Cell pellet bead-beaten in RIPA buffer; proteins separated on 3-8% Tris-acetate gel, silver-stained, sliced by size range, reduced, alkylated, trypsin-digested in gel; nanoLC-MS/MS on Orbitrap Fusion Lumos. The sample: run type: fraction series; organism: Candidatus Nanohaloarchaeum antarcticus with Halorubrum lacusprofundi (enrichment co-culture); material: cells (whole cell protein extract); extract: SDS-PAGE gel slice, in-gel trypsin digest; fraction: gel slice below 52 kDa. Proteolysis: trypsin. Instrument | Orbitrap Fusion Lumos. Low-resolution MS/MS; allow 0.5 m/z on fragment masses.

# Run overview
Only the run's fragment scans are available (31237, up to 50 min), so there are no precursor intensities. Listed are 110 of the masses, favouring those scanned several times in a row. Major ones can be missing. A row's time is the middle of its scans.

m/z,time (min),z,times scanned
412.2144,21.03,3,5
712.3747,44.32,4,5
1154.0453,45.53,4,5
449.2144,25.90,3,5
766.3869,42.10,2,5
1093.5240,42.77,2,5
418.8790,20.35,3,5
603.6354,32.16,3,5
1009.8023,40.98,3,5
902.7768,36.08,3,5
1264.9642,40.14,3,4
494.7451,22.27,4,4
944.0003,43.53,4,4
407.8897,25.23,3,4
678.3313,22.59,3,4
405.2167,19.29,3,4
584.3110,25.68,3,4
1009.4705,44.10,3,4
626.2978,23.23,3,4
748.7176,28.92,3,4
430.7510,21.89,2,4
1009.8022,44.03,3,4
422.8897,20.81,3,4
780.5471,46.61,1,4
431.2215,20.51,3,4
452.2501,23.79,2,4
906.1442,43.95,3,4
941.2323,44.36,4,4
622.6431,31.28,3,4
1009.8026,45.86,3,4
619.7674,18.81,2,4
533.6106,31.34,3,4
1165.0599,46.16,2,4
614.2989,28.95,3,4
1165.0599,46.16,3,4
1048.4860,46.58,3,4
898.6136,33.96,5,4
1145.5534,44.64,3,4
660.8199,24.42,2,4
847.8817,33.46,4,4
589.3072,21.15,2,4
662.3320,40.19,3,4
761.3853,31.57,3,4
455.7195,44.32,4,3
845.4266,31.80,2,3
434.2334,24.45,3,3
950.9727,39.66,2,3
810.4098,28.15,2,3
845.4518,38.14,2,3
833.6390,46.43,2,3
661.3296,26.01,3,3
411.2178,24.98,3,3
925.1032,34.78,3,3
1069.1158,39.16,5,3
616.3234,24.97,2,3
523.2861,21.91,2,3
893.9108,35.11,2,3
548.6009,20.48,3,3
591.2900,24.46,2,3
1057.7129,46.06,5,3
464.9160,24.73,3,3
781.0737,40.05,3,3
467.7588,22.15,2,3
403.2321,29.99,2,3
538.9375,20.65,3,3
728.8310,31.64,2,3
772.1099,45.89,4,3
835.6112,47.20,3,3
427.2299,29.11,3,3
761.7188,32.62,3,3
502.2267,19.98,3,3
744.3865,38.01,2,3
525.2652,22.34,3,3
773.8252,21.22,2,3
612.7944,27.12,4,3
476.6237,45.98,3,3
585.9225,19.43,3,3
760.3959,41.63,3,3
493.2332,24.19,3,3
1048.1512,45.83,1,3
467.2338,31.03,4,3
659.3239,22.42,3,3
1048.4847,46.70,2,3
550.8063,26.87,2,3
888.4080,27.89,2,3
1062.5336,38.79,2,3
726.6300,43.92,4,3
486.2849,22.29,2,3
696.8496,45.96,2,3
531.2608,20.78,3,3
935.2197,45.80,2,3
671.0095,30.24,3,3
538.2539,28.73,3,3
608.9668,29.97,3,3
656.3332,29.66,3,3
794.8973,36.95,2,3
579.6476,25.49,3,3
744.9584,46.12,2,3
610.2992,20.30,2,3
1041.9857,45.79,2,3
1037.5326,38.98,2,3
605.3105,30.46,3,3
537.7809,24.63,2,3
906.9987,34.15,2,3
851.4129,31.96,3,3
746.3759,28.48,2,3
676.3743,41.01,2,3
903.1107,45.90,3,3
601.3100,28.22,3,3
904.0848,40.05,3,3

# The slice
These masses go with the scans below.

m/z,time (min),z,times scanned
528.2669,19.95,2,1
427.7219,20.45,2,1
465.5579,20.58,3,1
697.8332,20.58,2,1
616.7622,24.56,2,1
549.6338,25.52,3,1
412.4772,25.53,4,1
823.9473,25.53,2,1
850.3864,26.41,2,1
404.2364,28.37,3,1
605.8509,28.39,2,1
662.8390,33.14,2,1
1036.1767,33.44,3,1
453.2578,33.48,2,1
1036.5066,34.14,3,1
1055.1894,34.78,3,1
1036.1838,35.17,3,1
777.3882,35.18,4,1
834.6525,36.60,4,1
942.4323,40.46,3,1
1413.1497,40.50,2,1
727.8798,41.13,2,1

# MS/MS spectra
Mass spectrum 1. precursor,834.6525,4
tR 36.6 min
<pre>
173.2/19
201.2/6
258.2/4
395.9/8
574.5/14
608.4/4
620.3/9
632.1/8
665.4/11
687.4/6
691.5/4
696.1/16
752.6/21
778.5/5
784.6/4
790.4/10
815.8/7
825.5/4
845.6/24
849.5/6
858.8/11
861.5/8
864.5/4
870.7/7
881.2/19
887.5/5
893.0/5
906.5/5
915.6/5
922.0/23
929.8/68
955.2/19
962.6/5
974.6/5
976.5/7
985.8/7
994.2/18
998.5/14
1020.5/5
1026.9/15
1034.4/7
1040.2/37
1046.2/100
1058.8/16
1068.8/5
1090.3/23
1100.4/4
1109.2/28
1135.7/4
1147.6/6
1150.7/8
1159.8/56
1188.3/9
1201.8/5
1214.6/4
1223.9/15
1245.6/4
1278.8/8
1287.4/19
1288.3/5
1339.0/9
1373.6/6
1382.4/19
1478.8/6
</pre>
Candidate sequences:
1) SLGSEVSTEKTTEEPAWLQDLEDTTERAGR	confident
Peak annotations: 173.2 is a2 or b4 2+, 201.2 is b2, 258.2 is b3, 395.9 is y7 2+, 574.5 is y10 2+, 620.3 is y16 3+, 632.1 is y11 2+, 696.1 is y12 2+, 752.6 is y13 2+, 790.4 is y7, 845.6 is y14 2+, 881.2 is y15 2+, 887.5 is y8-H2O, 893.0 is y23 3+, 922.0 is y24 3+, 929.8 is y16 2+, 955.2 is y25 3+, 994.2 is y17 2+, 1026.9 is y27 3+, 1034.4 is y9, 1040.2 is y28-H2O 3+ or y28-NH3 3+, 1046.2 is y28 3+, 1058.8 is y18 2+, 1109.2 is y19 2+, 1147.6 is y10, 1150.7 is y20-H2O 2+, 1159.8 is y20 2+, 1214.6 is y21-H2O 2+, 1223.9 is y21 2+, 1245.6 is y11-NH3, 1339.0 is y23 2+, 1382.4 is y24 2+, 1478.8 is b14

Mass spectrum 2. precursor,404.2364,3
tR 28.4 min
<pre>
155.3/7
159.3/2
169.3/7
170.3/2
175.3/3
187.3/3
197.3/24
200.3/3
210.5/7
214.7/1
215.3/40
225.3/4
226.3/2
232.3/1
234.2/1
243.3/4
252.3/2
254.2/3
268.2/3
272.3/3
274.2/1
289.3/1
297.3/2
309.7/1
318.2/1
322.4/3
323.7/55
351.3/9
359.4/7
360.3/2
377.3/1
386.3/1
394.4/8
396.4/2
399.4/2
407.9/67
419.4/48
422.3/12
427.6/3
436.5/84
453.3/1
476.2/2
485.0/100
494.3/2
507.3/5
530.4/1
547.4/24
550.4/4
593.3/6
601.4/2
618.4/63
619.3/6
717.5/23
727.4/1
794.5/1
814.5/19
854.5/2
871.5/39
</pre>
Candidate sequences:
1) ELPGPVAKPFR	confident
Peak annotations: 175.3 is y1, 215.3 is a2, 243.3 is b2, 297.3 is b6 2+, 323.7 is y9 3+ or b7-H2O 2+, 359.4 is y6 2+, 407.9 is y7 2+, 419.4 is y3, 436.5 is y8 2+, 485.0 is y9 2+, 494.3 is b5, 547.4 is y4, 593.3 is b6, 601.4 is y5-NH3, 618.4 is y5, 619.3 is y5 isotope, 717.5 is y6, 814.5 is y7, 871.5 is y8

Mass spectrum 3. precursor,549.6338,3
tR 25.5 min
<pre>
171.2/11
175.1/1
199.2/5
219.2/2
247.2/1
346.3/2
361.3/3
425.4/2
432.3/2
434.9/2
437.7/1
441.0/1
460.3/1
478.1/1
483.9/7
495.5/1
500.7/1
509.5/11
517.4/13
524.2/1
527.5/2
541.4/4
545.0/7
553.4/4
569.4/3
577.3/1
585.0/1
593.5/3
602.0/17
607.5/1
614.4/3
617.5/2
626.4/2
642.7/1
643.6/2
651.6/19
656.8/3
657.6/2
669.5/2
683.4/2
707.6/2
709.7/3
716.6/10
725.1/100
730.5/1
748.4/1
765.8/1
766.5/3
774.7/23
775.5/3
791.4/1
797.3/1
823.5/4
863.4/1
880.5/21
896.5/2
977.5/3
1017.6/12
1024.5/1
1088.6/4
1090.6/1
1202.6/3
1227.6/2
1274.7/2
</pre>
Candidate sequences:
1) VVFVNAHGGNVQHLR	confident
Peak annotations: 171.2 is a2, 199.2 is b2, 425.4 is y3, 483.9 is y13 3+, 509.5 is y9 2+, 541.4 is b5-H2O, 545.0 is y10 2+, 553.4 is y4, 602.0 is y11 2+, 651.6 is y12 2+, 716.6 is y13-NH3 2+, 725.1 is y13 2+, 766.5 is y6, 774.7 is y14 2+, 823.5 is y7, 880.5 is y8, 977.5 is b10-H2O, 1017.6 is y9, 1088.6 is y10, 1202.6 is y11

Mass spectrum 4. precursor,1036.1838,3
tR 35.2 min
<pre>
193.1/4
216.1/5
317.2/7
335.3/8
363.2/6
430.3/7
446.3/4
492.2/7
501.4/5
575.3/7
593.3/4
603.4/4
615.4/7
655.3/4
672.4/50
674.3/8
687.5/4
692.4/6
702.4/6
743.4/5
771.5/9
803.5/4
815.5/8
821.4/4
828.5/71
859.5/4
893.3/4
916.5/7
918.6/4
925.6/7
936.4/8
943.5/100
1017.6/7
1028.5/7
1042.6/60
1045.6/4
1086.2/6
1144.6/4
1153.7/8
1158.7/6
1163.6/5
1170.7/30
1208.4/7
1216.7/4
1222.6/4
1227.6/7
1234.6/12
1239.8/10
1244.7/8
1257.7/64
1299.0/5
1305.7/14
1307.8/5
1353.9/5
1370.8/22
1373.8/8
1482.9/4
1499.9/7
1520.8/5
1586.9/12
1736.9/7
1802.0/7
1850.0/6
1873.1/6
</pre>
Candidate sequences:
1) AAGYETVEDVKAASQSELSQVDGVGNALAAR	confident
Peak annotations: 317.2 is y3, 335.3 is a4, 363.2 is b4, 430.3 is y4, 492.2 is b5, 501.4 is y5, 575.3 is b6-H2O, 593.3 is b6, 615.4 is y6, 655.3 is y7-NH3, 672.4 is y7, 674.3 is b7-H2O, 692.4 is b7, 771.5 is y8, 821.4 is b8, 828.5 is y9, 916.5 is b18-H2O 2+, 936.4 is b9, 943.5 is y10, 1017.6 is b10-H2O, 1042.6 is y11, 1086.2 is y22 2+, 1153.7 is y12-NH3, 1163.6 is b11, 1170.7 is y12, 1208.4 is y24 2+, 1216.7 is b12-H2O, 1234.6 is b12, 1239.8 is y13-H2O, 1257.7 is y13, 1305.7 is b13, 1370.8 is y14, 1499.9 is y15, 1520.8 is b15, 1586.9 is y16, 1736.9 is b17, 1802.0 is y18, 1850.0 is b18, 1873.1 is y19

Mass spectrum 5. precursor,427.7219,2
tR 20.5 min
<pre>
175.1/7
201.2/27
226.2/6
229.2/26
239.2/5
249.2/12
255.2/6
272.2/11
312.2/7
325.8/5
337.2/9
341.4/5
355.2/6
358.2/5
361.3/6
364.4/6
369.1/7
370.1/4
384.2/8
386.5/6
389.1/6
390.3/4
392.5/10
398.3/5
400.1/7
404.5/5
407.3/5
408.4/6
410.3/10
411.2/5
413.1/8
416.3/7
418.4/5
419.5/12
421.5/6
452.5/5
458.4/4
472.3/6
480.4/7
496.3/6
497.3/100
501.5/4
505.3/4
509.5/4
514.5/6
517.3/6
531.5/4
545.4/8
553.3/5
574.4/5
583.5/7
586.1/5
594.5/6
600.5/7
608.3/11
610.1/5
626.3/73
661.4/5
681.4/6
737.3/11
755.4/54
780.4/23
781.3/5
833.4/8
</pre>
Candidate sequences:
1) VEEPQPR	confident
Peak annotations: 175.1 is y1, 201.2 is a2, 229.2 is b2, 249.2 is y4 2+, 272.2 is y2, 358.2 is b3, 497.3 is y4, 608.3 is y5-H2O, 626.3 is y5, 737.3 is y6-H2O, 755.4 is y6

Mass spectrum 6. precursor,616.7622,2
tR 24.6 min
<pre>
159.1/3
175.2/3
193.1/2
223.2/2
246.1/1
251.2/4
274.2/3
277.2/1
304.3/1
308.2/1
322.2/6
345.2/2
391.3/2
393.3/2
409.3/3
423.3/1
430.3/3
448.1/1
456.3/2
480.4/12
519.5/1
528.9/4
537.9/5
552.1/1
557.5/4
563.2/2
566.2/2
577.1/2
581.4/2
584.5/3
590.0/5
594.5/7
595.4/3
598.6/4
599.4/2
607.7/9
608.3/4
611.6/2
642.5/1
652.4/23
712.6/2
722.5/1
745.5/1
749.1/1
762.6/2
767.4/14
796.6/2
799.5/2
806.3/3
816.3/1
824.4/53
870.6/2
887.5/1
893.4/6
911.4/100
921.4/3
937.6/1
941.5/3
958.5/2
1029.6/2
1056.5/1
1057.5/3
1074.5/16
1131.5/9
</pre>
Candidate sequences:
1) TGYSGDGDSFAR	confident
Peak annotations: 159.1 is b2, 175.2 is y1, 322.2 is b3, 391.3 is b4-H2O, 393.3 is y3, 409.3 is b4, 480.4 is y4, 537.9 is y10 2+, 581.4 is b6, 595.4 is y5, 607.7 is precursor-H2O 2+, 652.4 is y6, 767.4 is y7, 806.3 is y8-H2O, 824.4 is y8, 893.4 is y9-H2O, 911.4 is y9, 1057.5 is y10-NH3, 1074.5 is y10, 1131.5 is y11

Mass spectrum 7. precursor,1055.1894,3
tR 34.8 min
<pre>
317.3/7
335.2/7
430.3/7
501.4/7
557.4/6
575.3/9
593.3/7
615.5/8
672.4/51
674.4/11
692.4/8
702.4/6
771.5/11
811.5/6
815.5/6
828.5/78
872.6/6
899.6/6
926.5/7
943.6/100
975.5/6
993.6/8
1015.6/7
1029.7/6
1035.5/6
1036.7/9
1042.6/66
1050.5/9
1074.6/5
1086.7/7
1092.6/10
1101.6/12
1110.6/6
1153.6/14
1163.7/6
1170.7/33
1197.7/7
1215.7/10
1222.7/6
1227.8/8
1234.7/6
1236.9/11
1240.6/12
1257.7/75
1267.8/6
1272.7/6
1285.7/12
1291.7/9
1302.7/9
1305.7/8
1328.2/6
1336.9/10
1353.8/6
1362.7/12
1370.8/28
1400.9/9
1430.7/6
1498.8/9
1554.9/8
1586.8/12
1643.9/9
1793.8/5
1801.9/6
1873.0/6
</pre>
Candidate sequences:
1) AAGYETVED[Carbamidomethyl]VKAASQSELSQVDGVGNALAAR	possible
2) AAGYETVE[Carbamidomethyl]DVKAASQSELSQVDGVGNALAAR	unlikely
Peak annotations under the best match: 317.3 is y3, 335.2 is a4, 430.3 is y4, 501.4 is y5, 575.3 is b6-H2O, 593.3 is b6, 615.5 is y6, 672.4 is y7, 674.4 is b7-H2O, 692.4 is b7, 771.5 is y8, 811.5 is y9-NH3, 828.5 is y9, 926.5 is y10-NH3, 943.6 is y10, 975.5 is b9-H2O, 993.6 is b9, 1036.7 is y21 2+, 1042.6 is y11, 1074.6 is b10-H2O, 1092.6 is b10, 1153.6 is y12-NH3, 1170.7 is y12, 1227.8 is y24-H2O 2+, 1236.9 is y24 2+, 1240.6 is y13-NH3, 1257.7 is y13, 1291.7 is b12, 1336.9 is y26 2+, 1353.8 is y14-NH3, 1362.7 is b13, 1370.8 is y14, 1586.8 is y16, 1793.8 is b17, 1801.9 is y18, 1873.0 is y19

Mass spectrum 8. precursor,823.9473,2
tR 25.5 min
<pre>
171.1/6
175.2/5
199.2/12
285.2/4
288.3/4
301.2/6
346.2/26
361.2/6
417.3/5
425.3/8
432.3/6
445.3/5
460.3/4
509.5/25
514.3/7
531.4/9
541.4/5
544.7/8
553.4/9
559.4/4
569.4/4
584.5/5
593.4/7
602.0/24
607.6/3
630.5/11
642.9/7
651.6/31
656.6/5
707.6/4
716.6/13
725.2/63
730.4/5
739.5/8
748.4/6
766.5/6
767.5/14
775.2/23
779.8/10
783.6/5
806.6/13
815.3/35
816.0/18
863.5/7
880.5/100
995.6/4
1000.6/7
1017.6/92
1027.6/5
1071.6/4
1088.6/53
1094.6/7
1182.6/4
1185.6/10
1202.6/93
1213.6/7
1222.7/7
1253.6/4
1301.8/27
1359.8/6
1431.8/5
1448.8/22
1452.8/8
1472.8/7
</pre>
Same neutral mass as scan 3, at another charge and at about the same time. Recurring here: scan 3's y9, y9 2+, y10, y10 2+, y11, y11 2+, y12 2+ and y13 2+.
Candidate sequences:
1) VVFVNAHGGNVQHLR	confident
Peak annotations: 171.1 is a2, 175.2 is y1, 199.2 is b2, 288.3 is y2, 346.2 is b3, 417.3 is a4, 425.3 is y3, 445.3 is b4, 509.5 is y9 2+, 531.4 is a5, 541.4 is b5-H2O, 544.7 is y10 2+, 553.4 is y4, 559.4 is b5, 602.0 is y11 2+, 630.5 is b6, 651.6 is y12 2+, 725.2 is y13 2+, 739.5 is a7, 748.4 is y6-H2O, 766.5 is y6, 767.5 is b7, 815.3 is precursor-H2O 2+, 880.5 is y8, 995.6 is b10, 1000.6 is y9-NH3, 1017.6 is y9, 1071.6 is y10-NH3, 1088.6 is y10, 1094.6 is b11, 1185.6 is y11-NH3, 1202.6 is y11, 1222.7 is b12, 1301.8 is y12, 1359.8 is b13, 1431.8 is y13-NH3, 1448.8 is y13, 1472.8 is b14

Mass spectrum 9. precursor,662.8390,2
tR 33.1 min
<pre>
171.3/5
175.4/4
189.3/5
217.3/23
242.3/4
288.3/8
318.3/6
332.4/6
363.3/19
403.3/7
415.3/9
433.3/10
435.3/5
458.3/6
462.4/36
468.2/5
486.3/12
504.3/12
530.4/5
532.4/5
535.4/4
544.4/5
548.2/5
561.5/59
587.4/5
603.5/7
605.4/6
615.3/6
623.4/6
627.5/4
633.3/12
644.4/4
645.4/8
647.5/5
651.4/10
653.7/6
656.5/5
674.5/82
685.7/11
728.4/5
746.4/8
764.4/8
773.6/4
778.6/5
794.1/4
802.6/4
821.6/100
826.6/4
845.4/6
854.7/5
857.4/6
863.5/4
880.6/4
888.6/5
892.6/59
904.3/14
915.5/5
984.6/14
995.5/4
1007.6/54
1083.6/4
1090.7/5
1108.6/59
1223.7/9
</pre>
Candidate sequences:
1) TDTDAFLVVSTR	confident
Peak annotations: 175.4 is y1, 189.3 is a2, 217.3 is b2, 318.3 is b3, 363.3 is y3, 415.3 is b4-H2O, 433.3 is b4, 462.4 is y4, 486.3 is b5-H2O, 504.3 is b5, 544.4 is y5-NH3, 561.5 is y5, 623.4 is a6, 633.3 is b6-H2O, 651.4 is b6, 656.5 is y6-H2O, 674.5 is y6, 746.4 is b7-H2O, 764.4 is b7, 821.6 is y7, 845.4 is b8-H2O, 863.5 is b8, 892.6 is y8, 1007.6 is y9, 1090.7 is y10-H2O, 1108.6 is y10, 1223.7 is y11

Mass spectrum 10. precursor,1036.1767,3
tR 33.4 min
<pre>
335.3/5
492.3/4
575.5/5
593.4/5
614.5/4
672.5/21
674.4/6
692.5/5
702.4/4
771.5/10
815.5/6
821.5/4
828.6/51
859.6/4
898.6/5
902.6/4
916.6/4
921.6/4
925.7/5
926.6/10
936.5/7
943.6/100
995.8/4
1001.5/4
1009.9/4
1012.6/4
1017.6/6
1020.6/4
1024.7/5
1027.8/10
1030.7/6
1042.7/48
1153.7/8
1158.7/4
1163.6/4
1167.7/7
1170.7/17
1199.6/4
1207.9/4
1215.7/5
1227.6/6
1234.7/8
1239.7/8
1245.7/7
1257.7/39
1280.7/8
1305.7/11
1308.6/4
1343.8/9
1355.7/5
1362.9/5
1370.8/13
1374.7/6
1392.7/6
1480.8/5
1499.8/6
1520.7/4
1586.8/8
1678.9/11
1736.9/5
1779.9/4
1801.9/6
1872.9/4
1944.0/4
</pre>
The same precursor as scan 4, but 2 min earlier. Recurring here: scan 4's y11, y12, y13, y14, y15, y16, y18 and y19.
Candidate sequences:
1) AAGYETVEDVKAASQSELSQVDGVGNALAAR	confident
Peak annotations: 492.3 is b5, 593.4 is b6, 672.5 is y7, 674.4 is b7-H2O, 692.5 is b7, 771.5 is y8, 821.5 is b8, 828.6 is y9, 916.6 is b18-H2O 2+, 926.6 is y10-NH3, 936.5 is b9, 943.6 is y10, 1017.6 is b10-H2O, 1027.8 is y21-H2O 2+, 1042.7 is y11, 1153.7 is y12-NH3, 1163.6 is b11, 1170.7 is y12, 1234.7 is b12, 1239.7 is y13-H2O, 1257.7 is y13, 1305.7 is b13, 1370.8 is y14, 1374.7 is b14-H2O, 1392.7 is b14, 1499.8 is y15, 1520.7 is b15, 1586.8 is y16, 1736.9 is b17, 1801.9 is y18, 1872.9 is y19, 1944.0 is y20

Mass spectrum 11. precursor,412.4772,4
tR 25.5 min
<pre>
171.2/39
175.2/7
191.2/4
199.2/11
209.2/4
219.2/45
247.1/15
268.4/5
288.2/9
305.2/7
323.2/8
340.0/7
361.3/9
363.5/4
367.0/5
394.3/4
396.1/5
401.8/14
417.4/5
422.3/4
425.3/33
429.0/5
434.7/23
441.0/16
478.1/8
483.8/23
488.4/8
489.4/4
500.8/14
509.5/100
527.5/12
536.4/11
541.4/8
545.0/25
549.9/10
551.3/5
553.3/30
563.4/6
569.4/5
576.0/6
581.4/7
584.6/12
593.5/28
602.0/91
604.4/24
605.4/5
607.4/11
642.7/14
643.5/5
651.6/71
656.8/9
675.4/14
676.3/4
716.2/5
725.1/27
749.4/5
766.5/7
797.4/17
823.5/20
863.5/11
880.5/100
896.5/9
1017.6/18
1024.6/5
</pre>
Same neutral mass as scan 3, at another charge and at about the same time. The peaks in common include that scan's y8, y9, y9 2+, y10 2+, y11 2+, y12 2+, y13 2+ and y13 3+.
Candidate sequences:
1) VVFVNAHGGNVQHLR	confident
Peak annotations: 171.2 is a2, 175.2 is y1, 199.2 is b2, 288.2 is y2, 401.8 is y11 3+, 425.3 is y3, 434.7 is y12 3+, 441.0 is y8 2+, 483.8 is y13 3+, 509.5 is y9 2+, 536.4 is y4-NH3 or y10-NH3 2+, 541.4 is b5-H2O, 545.0 is y10 2+, 553.3 is y4, 602.0 is y11 2+, 651.6 is y12 2+, 725.1 is y13 2+, 766.5 is y6, 823.5 is y7, 863.5 is b9-H2O or y8-NH3, 880.5 is y8, 1017.6 is y9

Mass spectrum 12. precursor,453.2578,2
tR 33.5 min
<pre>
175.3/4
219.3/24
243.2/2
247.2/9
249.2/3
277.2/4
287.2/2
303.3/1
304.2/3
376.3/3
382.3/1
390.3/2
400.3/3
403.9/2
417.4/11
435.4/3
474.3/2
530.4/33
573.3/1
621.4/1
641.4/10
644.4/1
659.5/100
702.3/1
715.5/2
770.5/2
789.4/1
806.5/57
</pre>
Candidate sequences:
1) VFELLER	confident
Peak annotations: 175.3 is y1, 219.3 is a2, 247.2 is b2, 304.2 is y2, 376.3 is b3, 400.3 is y3-NH3, 417.4 is y3, 530.4 is y4, 641.4 is y5-H2O, 659.5 is y5, 806.5 is y6

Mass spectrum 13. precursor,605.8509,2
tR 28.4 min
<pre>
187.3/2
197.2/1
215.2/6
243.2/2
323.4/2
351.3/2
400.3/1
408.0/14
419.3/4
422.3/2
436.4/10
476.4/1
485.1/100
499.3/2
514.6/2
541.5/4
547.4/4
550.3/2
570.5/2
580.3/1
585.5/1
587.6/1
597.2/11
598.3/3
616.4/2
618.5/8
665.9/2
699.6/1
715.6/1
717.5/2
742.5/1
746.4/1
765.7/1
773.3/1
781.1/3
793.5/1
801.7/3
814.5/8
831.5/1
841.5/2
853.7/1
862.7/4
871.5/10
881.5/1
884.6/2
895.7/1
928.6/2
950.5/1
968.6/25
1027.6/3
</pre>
Same neutral mass as scan 2, in a different charge state and at about the same time. Recurring here: that scan's y4, y5, y6, y7, y7 2+, y8, y8 2+ and y9 2+.
Candidate sequences:
1) ELPGPVAKPFR	confident
Peak annotations: 215.2 is a2, 408.0 is y7 2+, 419.3 is y3, 436.4 is y8 2+, 485.1 is y9 2+, 541.5 is y10 2+, 547.4 is y4, 597.2 is precursor-H2O 2+, 618.5 is y5, 717.5 is y6, 814.5 is y7, 871.5 is y8, 968.6 is y9

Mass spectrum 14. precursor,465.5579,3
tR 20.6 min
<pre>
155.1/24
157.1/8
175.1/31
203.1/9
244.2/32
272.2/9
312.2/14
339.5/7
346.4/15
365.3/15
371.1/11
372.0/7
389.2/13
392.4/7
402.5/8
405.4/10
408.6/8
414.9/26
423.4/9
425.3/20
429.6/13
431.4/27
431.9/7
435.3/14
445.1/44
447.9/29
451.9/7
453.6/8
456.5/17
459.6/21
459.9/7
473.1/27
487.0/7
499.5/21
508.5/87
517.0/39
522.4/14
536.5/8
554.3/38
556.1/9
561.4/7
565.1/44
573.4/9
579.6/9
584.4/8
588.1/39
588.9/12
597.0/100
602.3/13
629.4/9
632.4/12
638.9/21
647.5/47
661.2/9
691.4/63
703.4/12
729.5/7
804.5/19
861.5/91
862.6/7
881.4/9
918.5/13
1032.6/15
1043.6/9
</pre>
Candidate sequences:
1) TTC[Carbamidomethyl]NNIHEIHR	confident
Peak annotations: 175.1 is y1, 203.1 is b2, 312.2 is y2, 346.4 is y5 2+, 425.3 is y3, 431.9 is y10 3+, 517.0 is y8 2+, 536.5 is y4-H2O, 554.3 is y4, 597.0 is y9 2+, 647.5 is y10 2+, 691.4 is y5, 804.5 is y6, 918.5 is y7, 1032.6 is y8

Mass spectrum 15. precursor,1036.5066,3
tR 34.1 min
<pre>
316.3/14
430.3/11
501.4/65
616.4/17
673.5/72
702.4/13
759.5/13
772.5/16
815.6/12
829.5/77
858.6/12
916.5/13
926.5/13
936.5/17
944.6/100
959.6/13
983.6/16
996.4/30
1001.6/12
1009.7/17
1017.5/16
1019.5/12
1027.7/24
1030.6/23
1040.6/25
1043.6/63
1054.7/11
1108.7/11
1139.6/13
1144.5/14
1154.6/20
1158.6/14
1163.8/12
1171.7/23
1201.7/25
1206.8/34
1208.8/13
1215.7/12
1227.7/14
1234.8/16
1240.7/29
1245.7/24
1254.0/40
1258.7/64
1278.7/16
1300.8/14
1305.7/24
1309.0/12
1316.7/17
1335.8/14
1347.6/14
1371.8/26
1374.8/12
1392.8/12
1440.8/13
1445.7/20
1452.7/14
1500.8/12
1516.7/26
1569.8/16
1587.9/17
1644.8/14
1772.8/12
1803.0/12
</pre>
Relative to scan 4, this peptide measures about 0.97 Da heavier. Recurring here: that scan's b9, b11, b12, b13, y4, y5 and y24 2+.
Candidate sequences:
1) AAGYETVEDVKAASQSELSQVDGVGN[Deamidated]ALAAR	confident
Peak annotations: 430.3 is y4, 501.4 is y5, 616.4 is y6, 673.5 is y7, 772.5 is y8, 829.5 is y9, 858.6 is y17 2+, 926.5 is y10-H2O, 936.5 is b9, 944.6 is y10, 1017.5 is b10-H2O, 1030.6 is precursor-H2O 3+, 1043.6 is y11, 1144.5 is y23 2+, 1154.6 is y12-NH3, 1163.8 is b11, 1171.7 is y12, 1208.8 is y24 2+, 1234.8 is b12, 1240.7 is y13-H2O, 1258.7 is y13, 1305.7 is b13, 1309.0 is y26 2+, 1371.8 is y14, 1374.8 is b14-H2O, 1392.8 is b14, 1445.7 is y28-H2O 2+, 1500.8 is y15, 1587.9 is y16, 1803.0 is y18

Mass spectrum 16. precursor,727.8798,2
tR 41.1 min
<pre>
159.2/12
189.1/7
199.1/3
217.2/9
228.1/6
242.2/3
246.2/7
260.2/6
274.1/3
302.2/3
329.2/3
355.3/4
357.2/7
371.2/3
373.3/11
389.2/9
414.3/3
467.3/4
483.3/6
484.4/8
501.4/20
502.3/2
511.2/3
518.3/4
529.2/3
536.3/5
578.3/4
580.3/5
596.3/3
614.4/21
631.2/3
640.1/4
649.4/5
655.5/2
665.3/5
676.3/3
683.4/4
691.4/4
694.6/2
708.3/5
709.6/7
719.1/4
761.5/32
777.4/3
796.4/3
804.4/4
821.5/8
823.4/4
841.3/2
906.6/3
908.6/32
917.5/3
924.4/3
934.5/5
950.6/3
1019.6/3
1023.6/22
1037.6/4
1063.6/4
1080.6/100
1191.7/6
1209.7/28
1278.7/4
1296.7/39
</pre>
Candidate sequences:
1) SASEGDFFIQLLK	confident
Peak annotations: 159.2 is b2, 228.1 is b3-H2O, 242.2 is y2-H2O, 246.2 is b3, 260.2 is y2, 355.3 is y3-H2O, 357.2 is b4-H2O, 373.3 is y3, 414.3 is b5-H2O, 483.3 is y4-H2O, 484.4 is y4-NH3, 501.4 is y4, 502.3 is y4 isotope, 529.2 is b6-H2O, 614.4 is y5, 676.3 is b7-H2O, 761.5 is y6, 823.4 is b8-H2O, 841.3 is b8, 908.6 is y7, 1023.6 is y8, 1063.6 is y9-NH3, 1080.6 is y9, 1191.7 is y10-H2O, 1209.7 is y10, 1278.7 is y11-H2O, 1296.7 is y11

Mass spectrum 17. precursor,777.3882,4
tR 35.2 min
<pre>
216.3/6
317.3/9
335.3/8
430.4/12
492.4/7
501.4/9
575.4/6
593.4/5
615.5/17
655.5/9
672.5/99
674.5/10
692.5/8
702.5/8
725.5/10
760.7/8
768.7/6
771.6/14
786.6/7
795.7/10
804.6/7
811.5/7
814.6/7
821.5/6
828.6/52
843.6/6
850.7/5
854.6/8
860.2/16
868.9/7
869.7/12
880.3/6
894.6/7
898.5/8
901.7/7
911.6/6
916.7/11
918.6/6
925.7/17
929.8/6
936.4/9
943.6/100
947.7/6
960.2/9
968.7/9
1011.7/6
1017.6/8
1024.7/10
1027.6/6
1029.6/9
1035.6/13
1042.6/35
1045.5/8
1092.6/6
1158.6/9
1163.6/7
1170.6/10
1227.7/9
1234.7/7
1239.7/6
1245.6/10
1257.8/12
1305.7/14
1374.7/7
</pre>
The same neutral mass as scan 4, at another charge and at about the same time. Shared peaks include scan 4's y6, y7, y8, y9, y10, y11, y12 and y13.
Candidate sequences:
1) AAGYETVEDVKAASQSELSQVDGVGNALAAR	confident
Peak annotations: 317.3 is y3, 335.3 is a4, 430.4 is y4, 492.4 is b5, 501.4 is y5, 575.4 is b6-H2O, 593.4 is b6, 615.5 is y6, 655.5 is y7-NH3, 672.5 is y7, 674.5 is b7-H2O, 692.5 is b7, 771.6 is y8, 795.7 is b16-H2O 2+, 804.6 is b16 2+, 811.5 is y9-NH3, 821.5 is b8, 828.6 is y9, 860.2 is b17-H2O 2+, 868.9 is b17 2+, 901.7 is y18 2+, 916.7 is b18-H2O 2+, 925.7 is b18 2+, 936.4 is b9, 943.6 is y10, 960.2 is b19-H2O 2+, 1017.6 is b10-H2O, 1027.6 is y21-H2O 2+, 1035.6 is b10, 1042.6 is y11, 1163.6 is b11, 1170.6 is y12, 1234.7 is b12, 1239.7 is y13-H2O, 1257.8 is y13, 1305.7 is b13, 1374.7 is b14-H2O

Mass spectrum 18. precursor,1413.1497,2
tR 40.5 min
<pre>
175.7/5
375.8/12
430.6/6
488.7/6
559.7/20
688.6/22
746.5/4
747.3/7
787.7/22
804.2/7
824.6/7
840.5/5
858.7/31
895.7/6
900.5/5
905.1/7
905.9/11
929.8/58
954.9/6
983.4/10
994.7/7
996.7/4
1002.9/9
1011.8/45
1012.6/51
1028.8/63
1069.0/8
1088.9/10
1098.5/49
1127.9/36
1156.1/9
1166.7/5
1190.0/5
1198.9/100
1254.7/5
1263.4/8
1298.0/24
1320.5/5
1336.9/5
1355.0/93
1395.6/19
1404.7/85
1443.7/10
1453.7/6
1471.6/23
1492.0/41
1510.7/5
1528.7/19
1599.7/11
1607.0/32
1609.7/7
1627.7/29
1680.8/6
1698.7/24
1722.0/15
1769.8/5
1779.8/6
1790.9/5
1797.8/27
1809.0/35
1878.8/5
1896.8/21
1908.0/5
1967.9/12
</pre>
Candidate sequences:
1) [Acetyl]-SGNESDGDGGVSDDHGVAVVAAVEAIAER	confident
Peak annotations: 488.7 is y4, 559.7 is y5, 688.6 is y6, 746.5 is y15 2+, 787.7 is y7, 804.2 is y16 2+, 840.5 is y8-H2O, 858.7 is y8, 900.5 is b10-H2O, 905.1 is y18 2+, 929.8 is y9, 954.9 is y19 2+, 983.4 is y20 2+, 1002.9 is y21-H2O 2+, 1011.8 is y21 2+, 1028.8 is y10, 1088.9 is y23-H2O 2+, 1127.9 is y11, 1198.9 is y12, 1263.4 is y26 2+, 1298.0 is y13, 1320.5 is y27 2+, 1336.9 is y14-H2O, 1355.0 is y14, 1443.7 is a15, 1453.7 is b15-H2O, 1471.6 is b15, 1492.0 is y15, 1510.7 is b16-H2O, 1528.7 is b16, 1599.7 is a17, 1607.0 is y16, 1609.7 is b17-H2O, 1627.7 is b17, 1680.8 is b18-H2O, 1698.7 is b18, 1722.0 is y17, 1769.8 is a19, 1779.8 is b19-H2O, 1790.9 is y18-H2O, 1797.8 is b19, 1809.0 is y18, 1878.8 is b20-H2O, 1896.8 is b20, 1908.0 is y19, 1967.9 is b21

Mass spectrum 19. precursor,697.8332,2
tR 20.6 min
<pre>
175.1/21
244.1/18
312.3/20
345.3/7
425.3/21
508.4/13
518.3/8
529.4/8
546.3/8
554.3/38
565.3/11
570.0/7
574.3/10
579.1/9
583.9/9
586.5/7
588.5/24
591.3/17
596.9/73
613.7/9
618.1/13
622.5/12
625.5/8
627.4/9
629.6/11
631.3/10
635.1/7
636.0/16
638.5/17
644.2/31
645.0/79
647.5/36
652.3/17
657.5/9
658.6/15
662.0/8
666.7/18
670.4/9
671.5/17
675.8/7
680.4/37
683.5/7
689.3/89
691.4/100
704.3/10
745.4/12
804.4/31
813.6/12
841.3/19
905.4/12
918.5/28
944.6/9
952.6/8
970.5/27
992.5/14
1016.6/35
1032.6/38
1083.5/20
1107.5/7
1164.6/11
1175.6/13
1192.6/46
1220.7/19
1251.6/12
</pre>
The same neutral mass as scan 14, at another charge and at about the same time. Shared peaks include that scan's y3, y4, y5, y6, y7, y8, y9 2+ and y10 2+.
Candidate sequences:
1) TTC[Carbamidomethyl]NNIHEIHR	confident
Peak annotations: 175.1 is y1 or a2, 312.3 is y2, 345.3 is b3-H2O, 425.3 is y3, 554.3 is y4, 574.3 is b5-NH3, 591.3 is b5, 596.9 is y9 2+, 638.5 is y10-H2O 2+, 647.5 is y10 2+, 691.4 is y5, 704.3 is b6, 804.4 is y6, 841.3 is b7, 918.5 is y7, 952.6 is b8-H2O, 970.5 is b8, 1032.6 is y8, 1083.5 is b9, 1175.6 is y9-NH3, 1192.6 is y9, 1220.7 is b10

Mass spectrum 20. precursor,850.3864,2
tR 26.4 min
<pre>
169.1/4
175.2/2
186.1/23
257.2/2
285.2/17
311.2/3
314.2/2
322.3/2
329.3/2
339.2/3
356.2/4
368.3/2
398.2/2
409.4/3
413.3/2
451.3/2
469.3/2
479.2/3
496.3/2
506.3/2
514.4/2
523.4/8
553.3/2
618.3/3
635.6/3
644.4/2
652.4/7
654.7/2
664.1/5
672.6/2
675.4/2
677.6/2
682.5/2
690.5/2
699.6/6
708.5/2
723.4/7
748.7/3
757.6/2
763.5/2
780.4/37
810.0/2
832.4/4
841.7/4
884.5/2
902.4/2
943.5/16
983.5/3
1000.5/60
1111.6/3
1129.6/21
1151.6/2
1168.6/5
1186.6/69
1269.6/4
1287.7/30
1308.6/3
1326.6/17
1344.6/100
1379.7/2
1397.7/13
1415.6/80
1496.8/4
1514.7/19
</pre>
Candidate sequences:
1) GQVAGTGEGYGSENAFR	confident
Peak annotations: 169.1 is b2-NH3, 175.2 is y1, 186.1 is b2, 285.2 is b3, 322.3 is y2, 339.2 is b4-NH3, 356.2 is b4, 413.3 is b5, 496.3 is b6-H2O, 553.3 is b7-H2O, 618.3 is y5-H2O, 682.5 is b8-H2O, 708.5 is y14 2+, 723.4 is y6, 780.4 is y7, 902.4 is b10-H2O, 943.5 is y8, 983.5 is y9-NH3, 1000.5 is y9, 1111.6 is y10-H2O, 1129.6 is y10, 1168.6 is y11-H2O, 1186.6 is y11, 1269.6 is y12-H2O, 1287.7 is y12, 1326.6 is y13-H2O, 1344.6 is y13, 1397.7 is y14-H2O, 1415.6 is y14, 1496.8 is y15-H2O, 1514.7 is y15

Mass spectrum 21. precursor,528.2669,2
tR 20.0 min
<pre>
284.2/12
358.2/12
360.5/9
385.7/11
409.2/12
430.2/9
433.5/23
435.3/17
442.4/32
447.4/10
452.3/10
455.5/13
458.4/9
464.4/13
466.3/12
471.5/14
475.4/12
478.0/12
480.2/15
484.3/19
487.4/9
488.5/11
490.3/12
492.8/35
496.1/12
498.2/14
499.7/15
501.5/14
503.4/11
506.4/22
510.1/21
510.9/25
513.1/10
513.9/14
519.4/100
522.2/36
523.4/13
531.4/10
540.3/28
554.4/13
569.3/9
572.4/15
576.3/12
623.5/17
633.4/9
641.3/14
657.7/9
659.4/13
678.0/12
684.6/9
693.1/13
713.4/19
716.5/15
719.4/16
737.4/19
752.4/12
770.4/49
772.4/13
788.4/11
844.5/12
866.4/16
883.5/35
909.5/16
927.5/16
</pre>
Candidate sequences:
1) ATLGHYEHK	probable
Peak annotations: 284.2 is y2, 442.4 is y7 2+, 480.2 is b5, 492.8 is y8 2+, 519.4 is precursor-H2O 2+, 576.3 is y4, 713.4 is y5, 752.4 is y6-H2O, 770.4 is y6, 772.4 is b7, 866.4 is y7-NH3, 883.5 is y7, 909.5 is b8

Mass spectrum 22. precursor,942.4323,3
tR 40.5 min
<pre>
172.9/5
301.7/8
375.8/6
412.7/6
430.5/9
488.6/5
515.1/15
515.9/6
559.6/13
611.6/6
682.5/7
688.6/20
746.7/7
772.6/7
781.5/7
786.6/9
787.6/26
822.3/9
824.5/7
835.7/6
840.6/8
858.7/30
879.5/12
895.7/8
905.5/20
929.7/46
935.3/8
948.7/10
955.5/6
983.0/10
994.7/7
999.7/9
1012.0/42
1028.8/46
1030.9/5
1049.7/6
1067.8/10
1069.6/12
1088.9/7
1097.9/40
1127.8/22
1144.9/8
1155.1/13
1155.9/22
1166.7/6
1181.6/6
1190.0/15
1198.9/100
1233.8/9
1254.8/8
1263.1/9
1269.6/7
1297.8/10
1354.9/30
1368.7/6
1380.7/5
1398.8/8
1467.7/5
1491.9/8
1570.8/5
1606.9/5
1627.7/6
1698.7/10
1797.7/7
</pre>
Same neutral mass as scan 18, in a different charge state and at about the same time. The peaks in common include that scan's y11, y12, y13, y14, y15 2+, y20 2+, y21 2+ and y26 2+.
Candidate sequences:
1) [Acetyl]-SGNESDGDGGVSDDHGVAVVAAVEAIAER	confident
Peak annotations: 488.6 is y4, 515.1 is y10 2+, 559.6 is y5, 688.6 is y6, 746.7 is y15 2+, 787.6 is y7, 840.6 is y8-H2O, 858.7 is y8, 929.7 is y9, 983.0 is y20 2+, 999.7 is b11-H2O, 1012.0 is y21 2+, 1028.8 is y10, 1088.9 is y23-H2O 2+, 1097.9 is y23 2+, 1127.8 is y11, 1155.1 is y24 2+, 1190.0 is y25-H2O 2+, 1198.9 is y12, 1263.1 is y26 2+, 1297.8 is y13, 1354.9 is y14, 1627.7 is b17

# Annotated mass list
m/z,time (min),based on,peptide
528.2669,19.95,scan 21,ATLGHYEHK
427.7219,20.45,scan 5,VEEPQPR
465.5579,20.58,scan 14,TTC[Carbamidomethyl]NNIHEIHR
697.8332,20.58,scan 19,TTC[Carbamidomethyl]NNIHEIHR
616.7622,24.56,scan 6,TGYSGDGDSFAR
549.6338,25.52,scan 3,VVFVNAHGGNVQHLR
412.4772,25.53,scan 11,VVFVNAHGGNVQHLR
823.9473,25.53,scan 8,VVFVNAHGGNVQHLR
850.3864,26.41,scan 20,GQVAGTGEGYGSENAFR
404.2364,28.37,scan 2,ELPGPVAKPFR
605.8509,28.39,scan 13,ELPGPVAKPFR
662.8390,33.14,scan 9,TDTDAFLVVSTR
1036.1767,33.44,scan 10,AAGYETVEDVKAASQSELSQVDGVGNALAAR
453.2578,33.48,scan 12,VFELLER
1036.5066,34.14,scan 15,AAGYETVEDVKAASQSELSQVDGVGN[Deamidated]ALAAR
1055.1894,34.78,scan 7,AAGYETVED[Carbamidomethyl]VKAASQSELSQVDGVGNALAAR (only a guess)
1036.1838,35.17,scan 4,AAGYETVEDVKAASQSELSQVDGVGNALAAR
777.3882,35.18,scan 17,AAGYETVEDVKAASQSELSQVDGVGNALAAR
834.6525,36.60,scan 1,SLGSEVSTEKTTEEPAWLQDLEDTTERAGR
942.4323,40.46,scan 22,[Acetyl]-SGNESDGDGGVSDDHGVAVVAAVEAIAER
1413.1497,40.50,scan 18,[Acetyl]-SGNESDGDGGVSDDHGVAVVAAVEAIAER
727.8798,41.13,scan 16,SASEGDFFIQLLK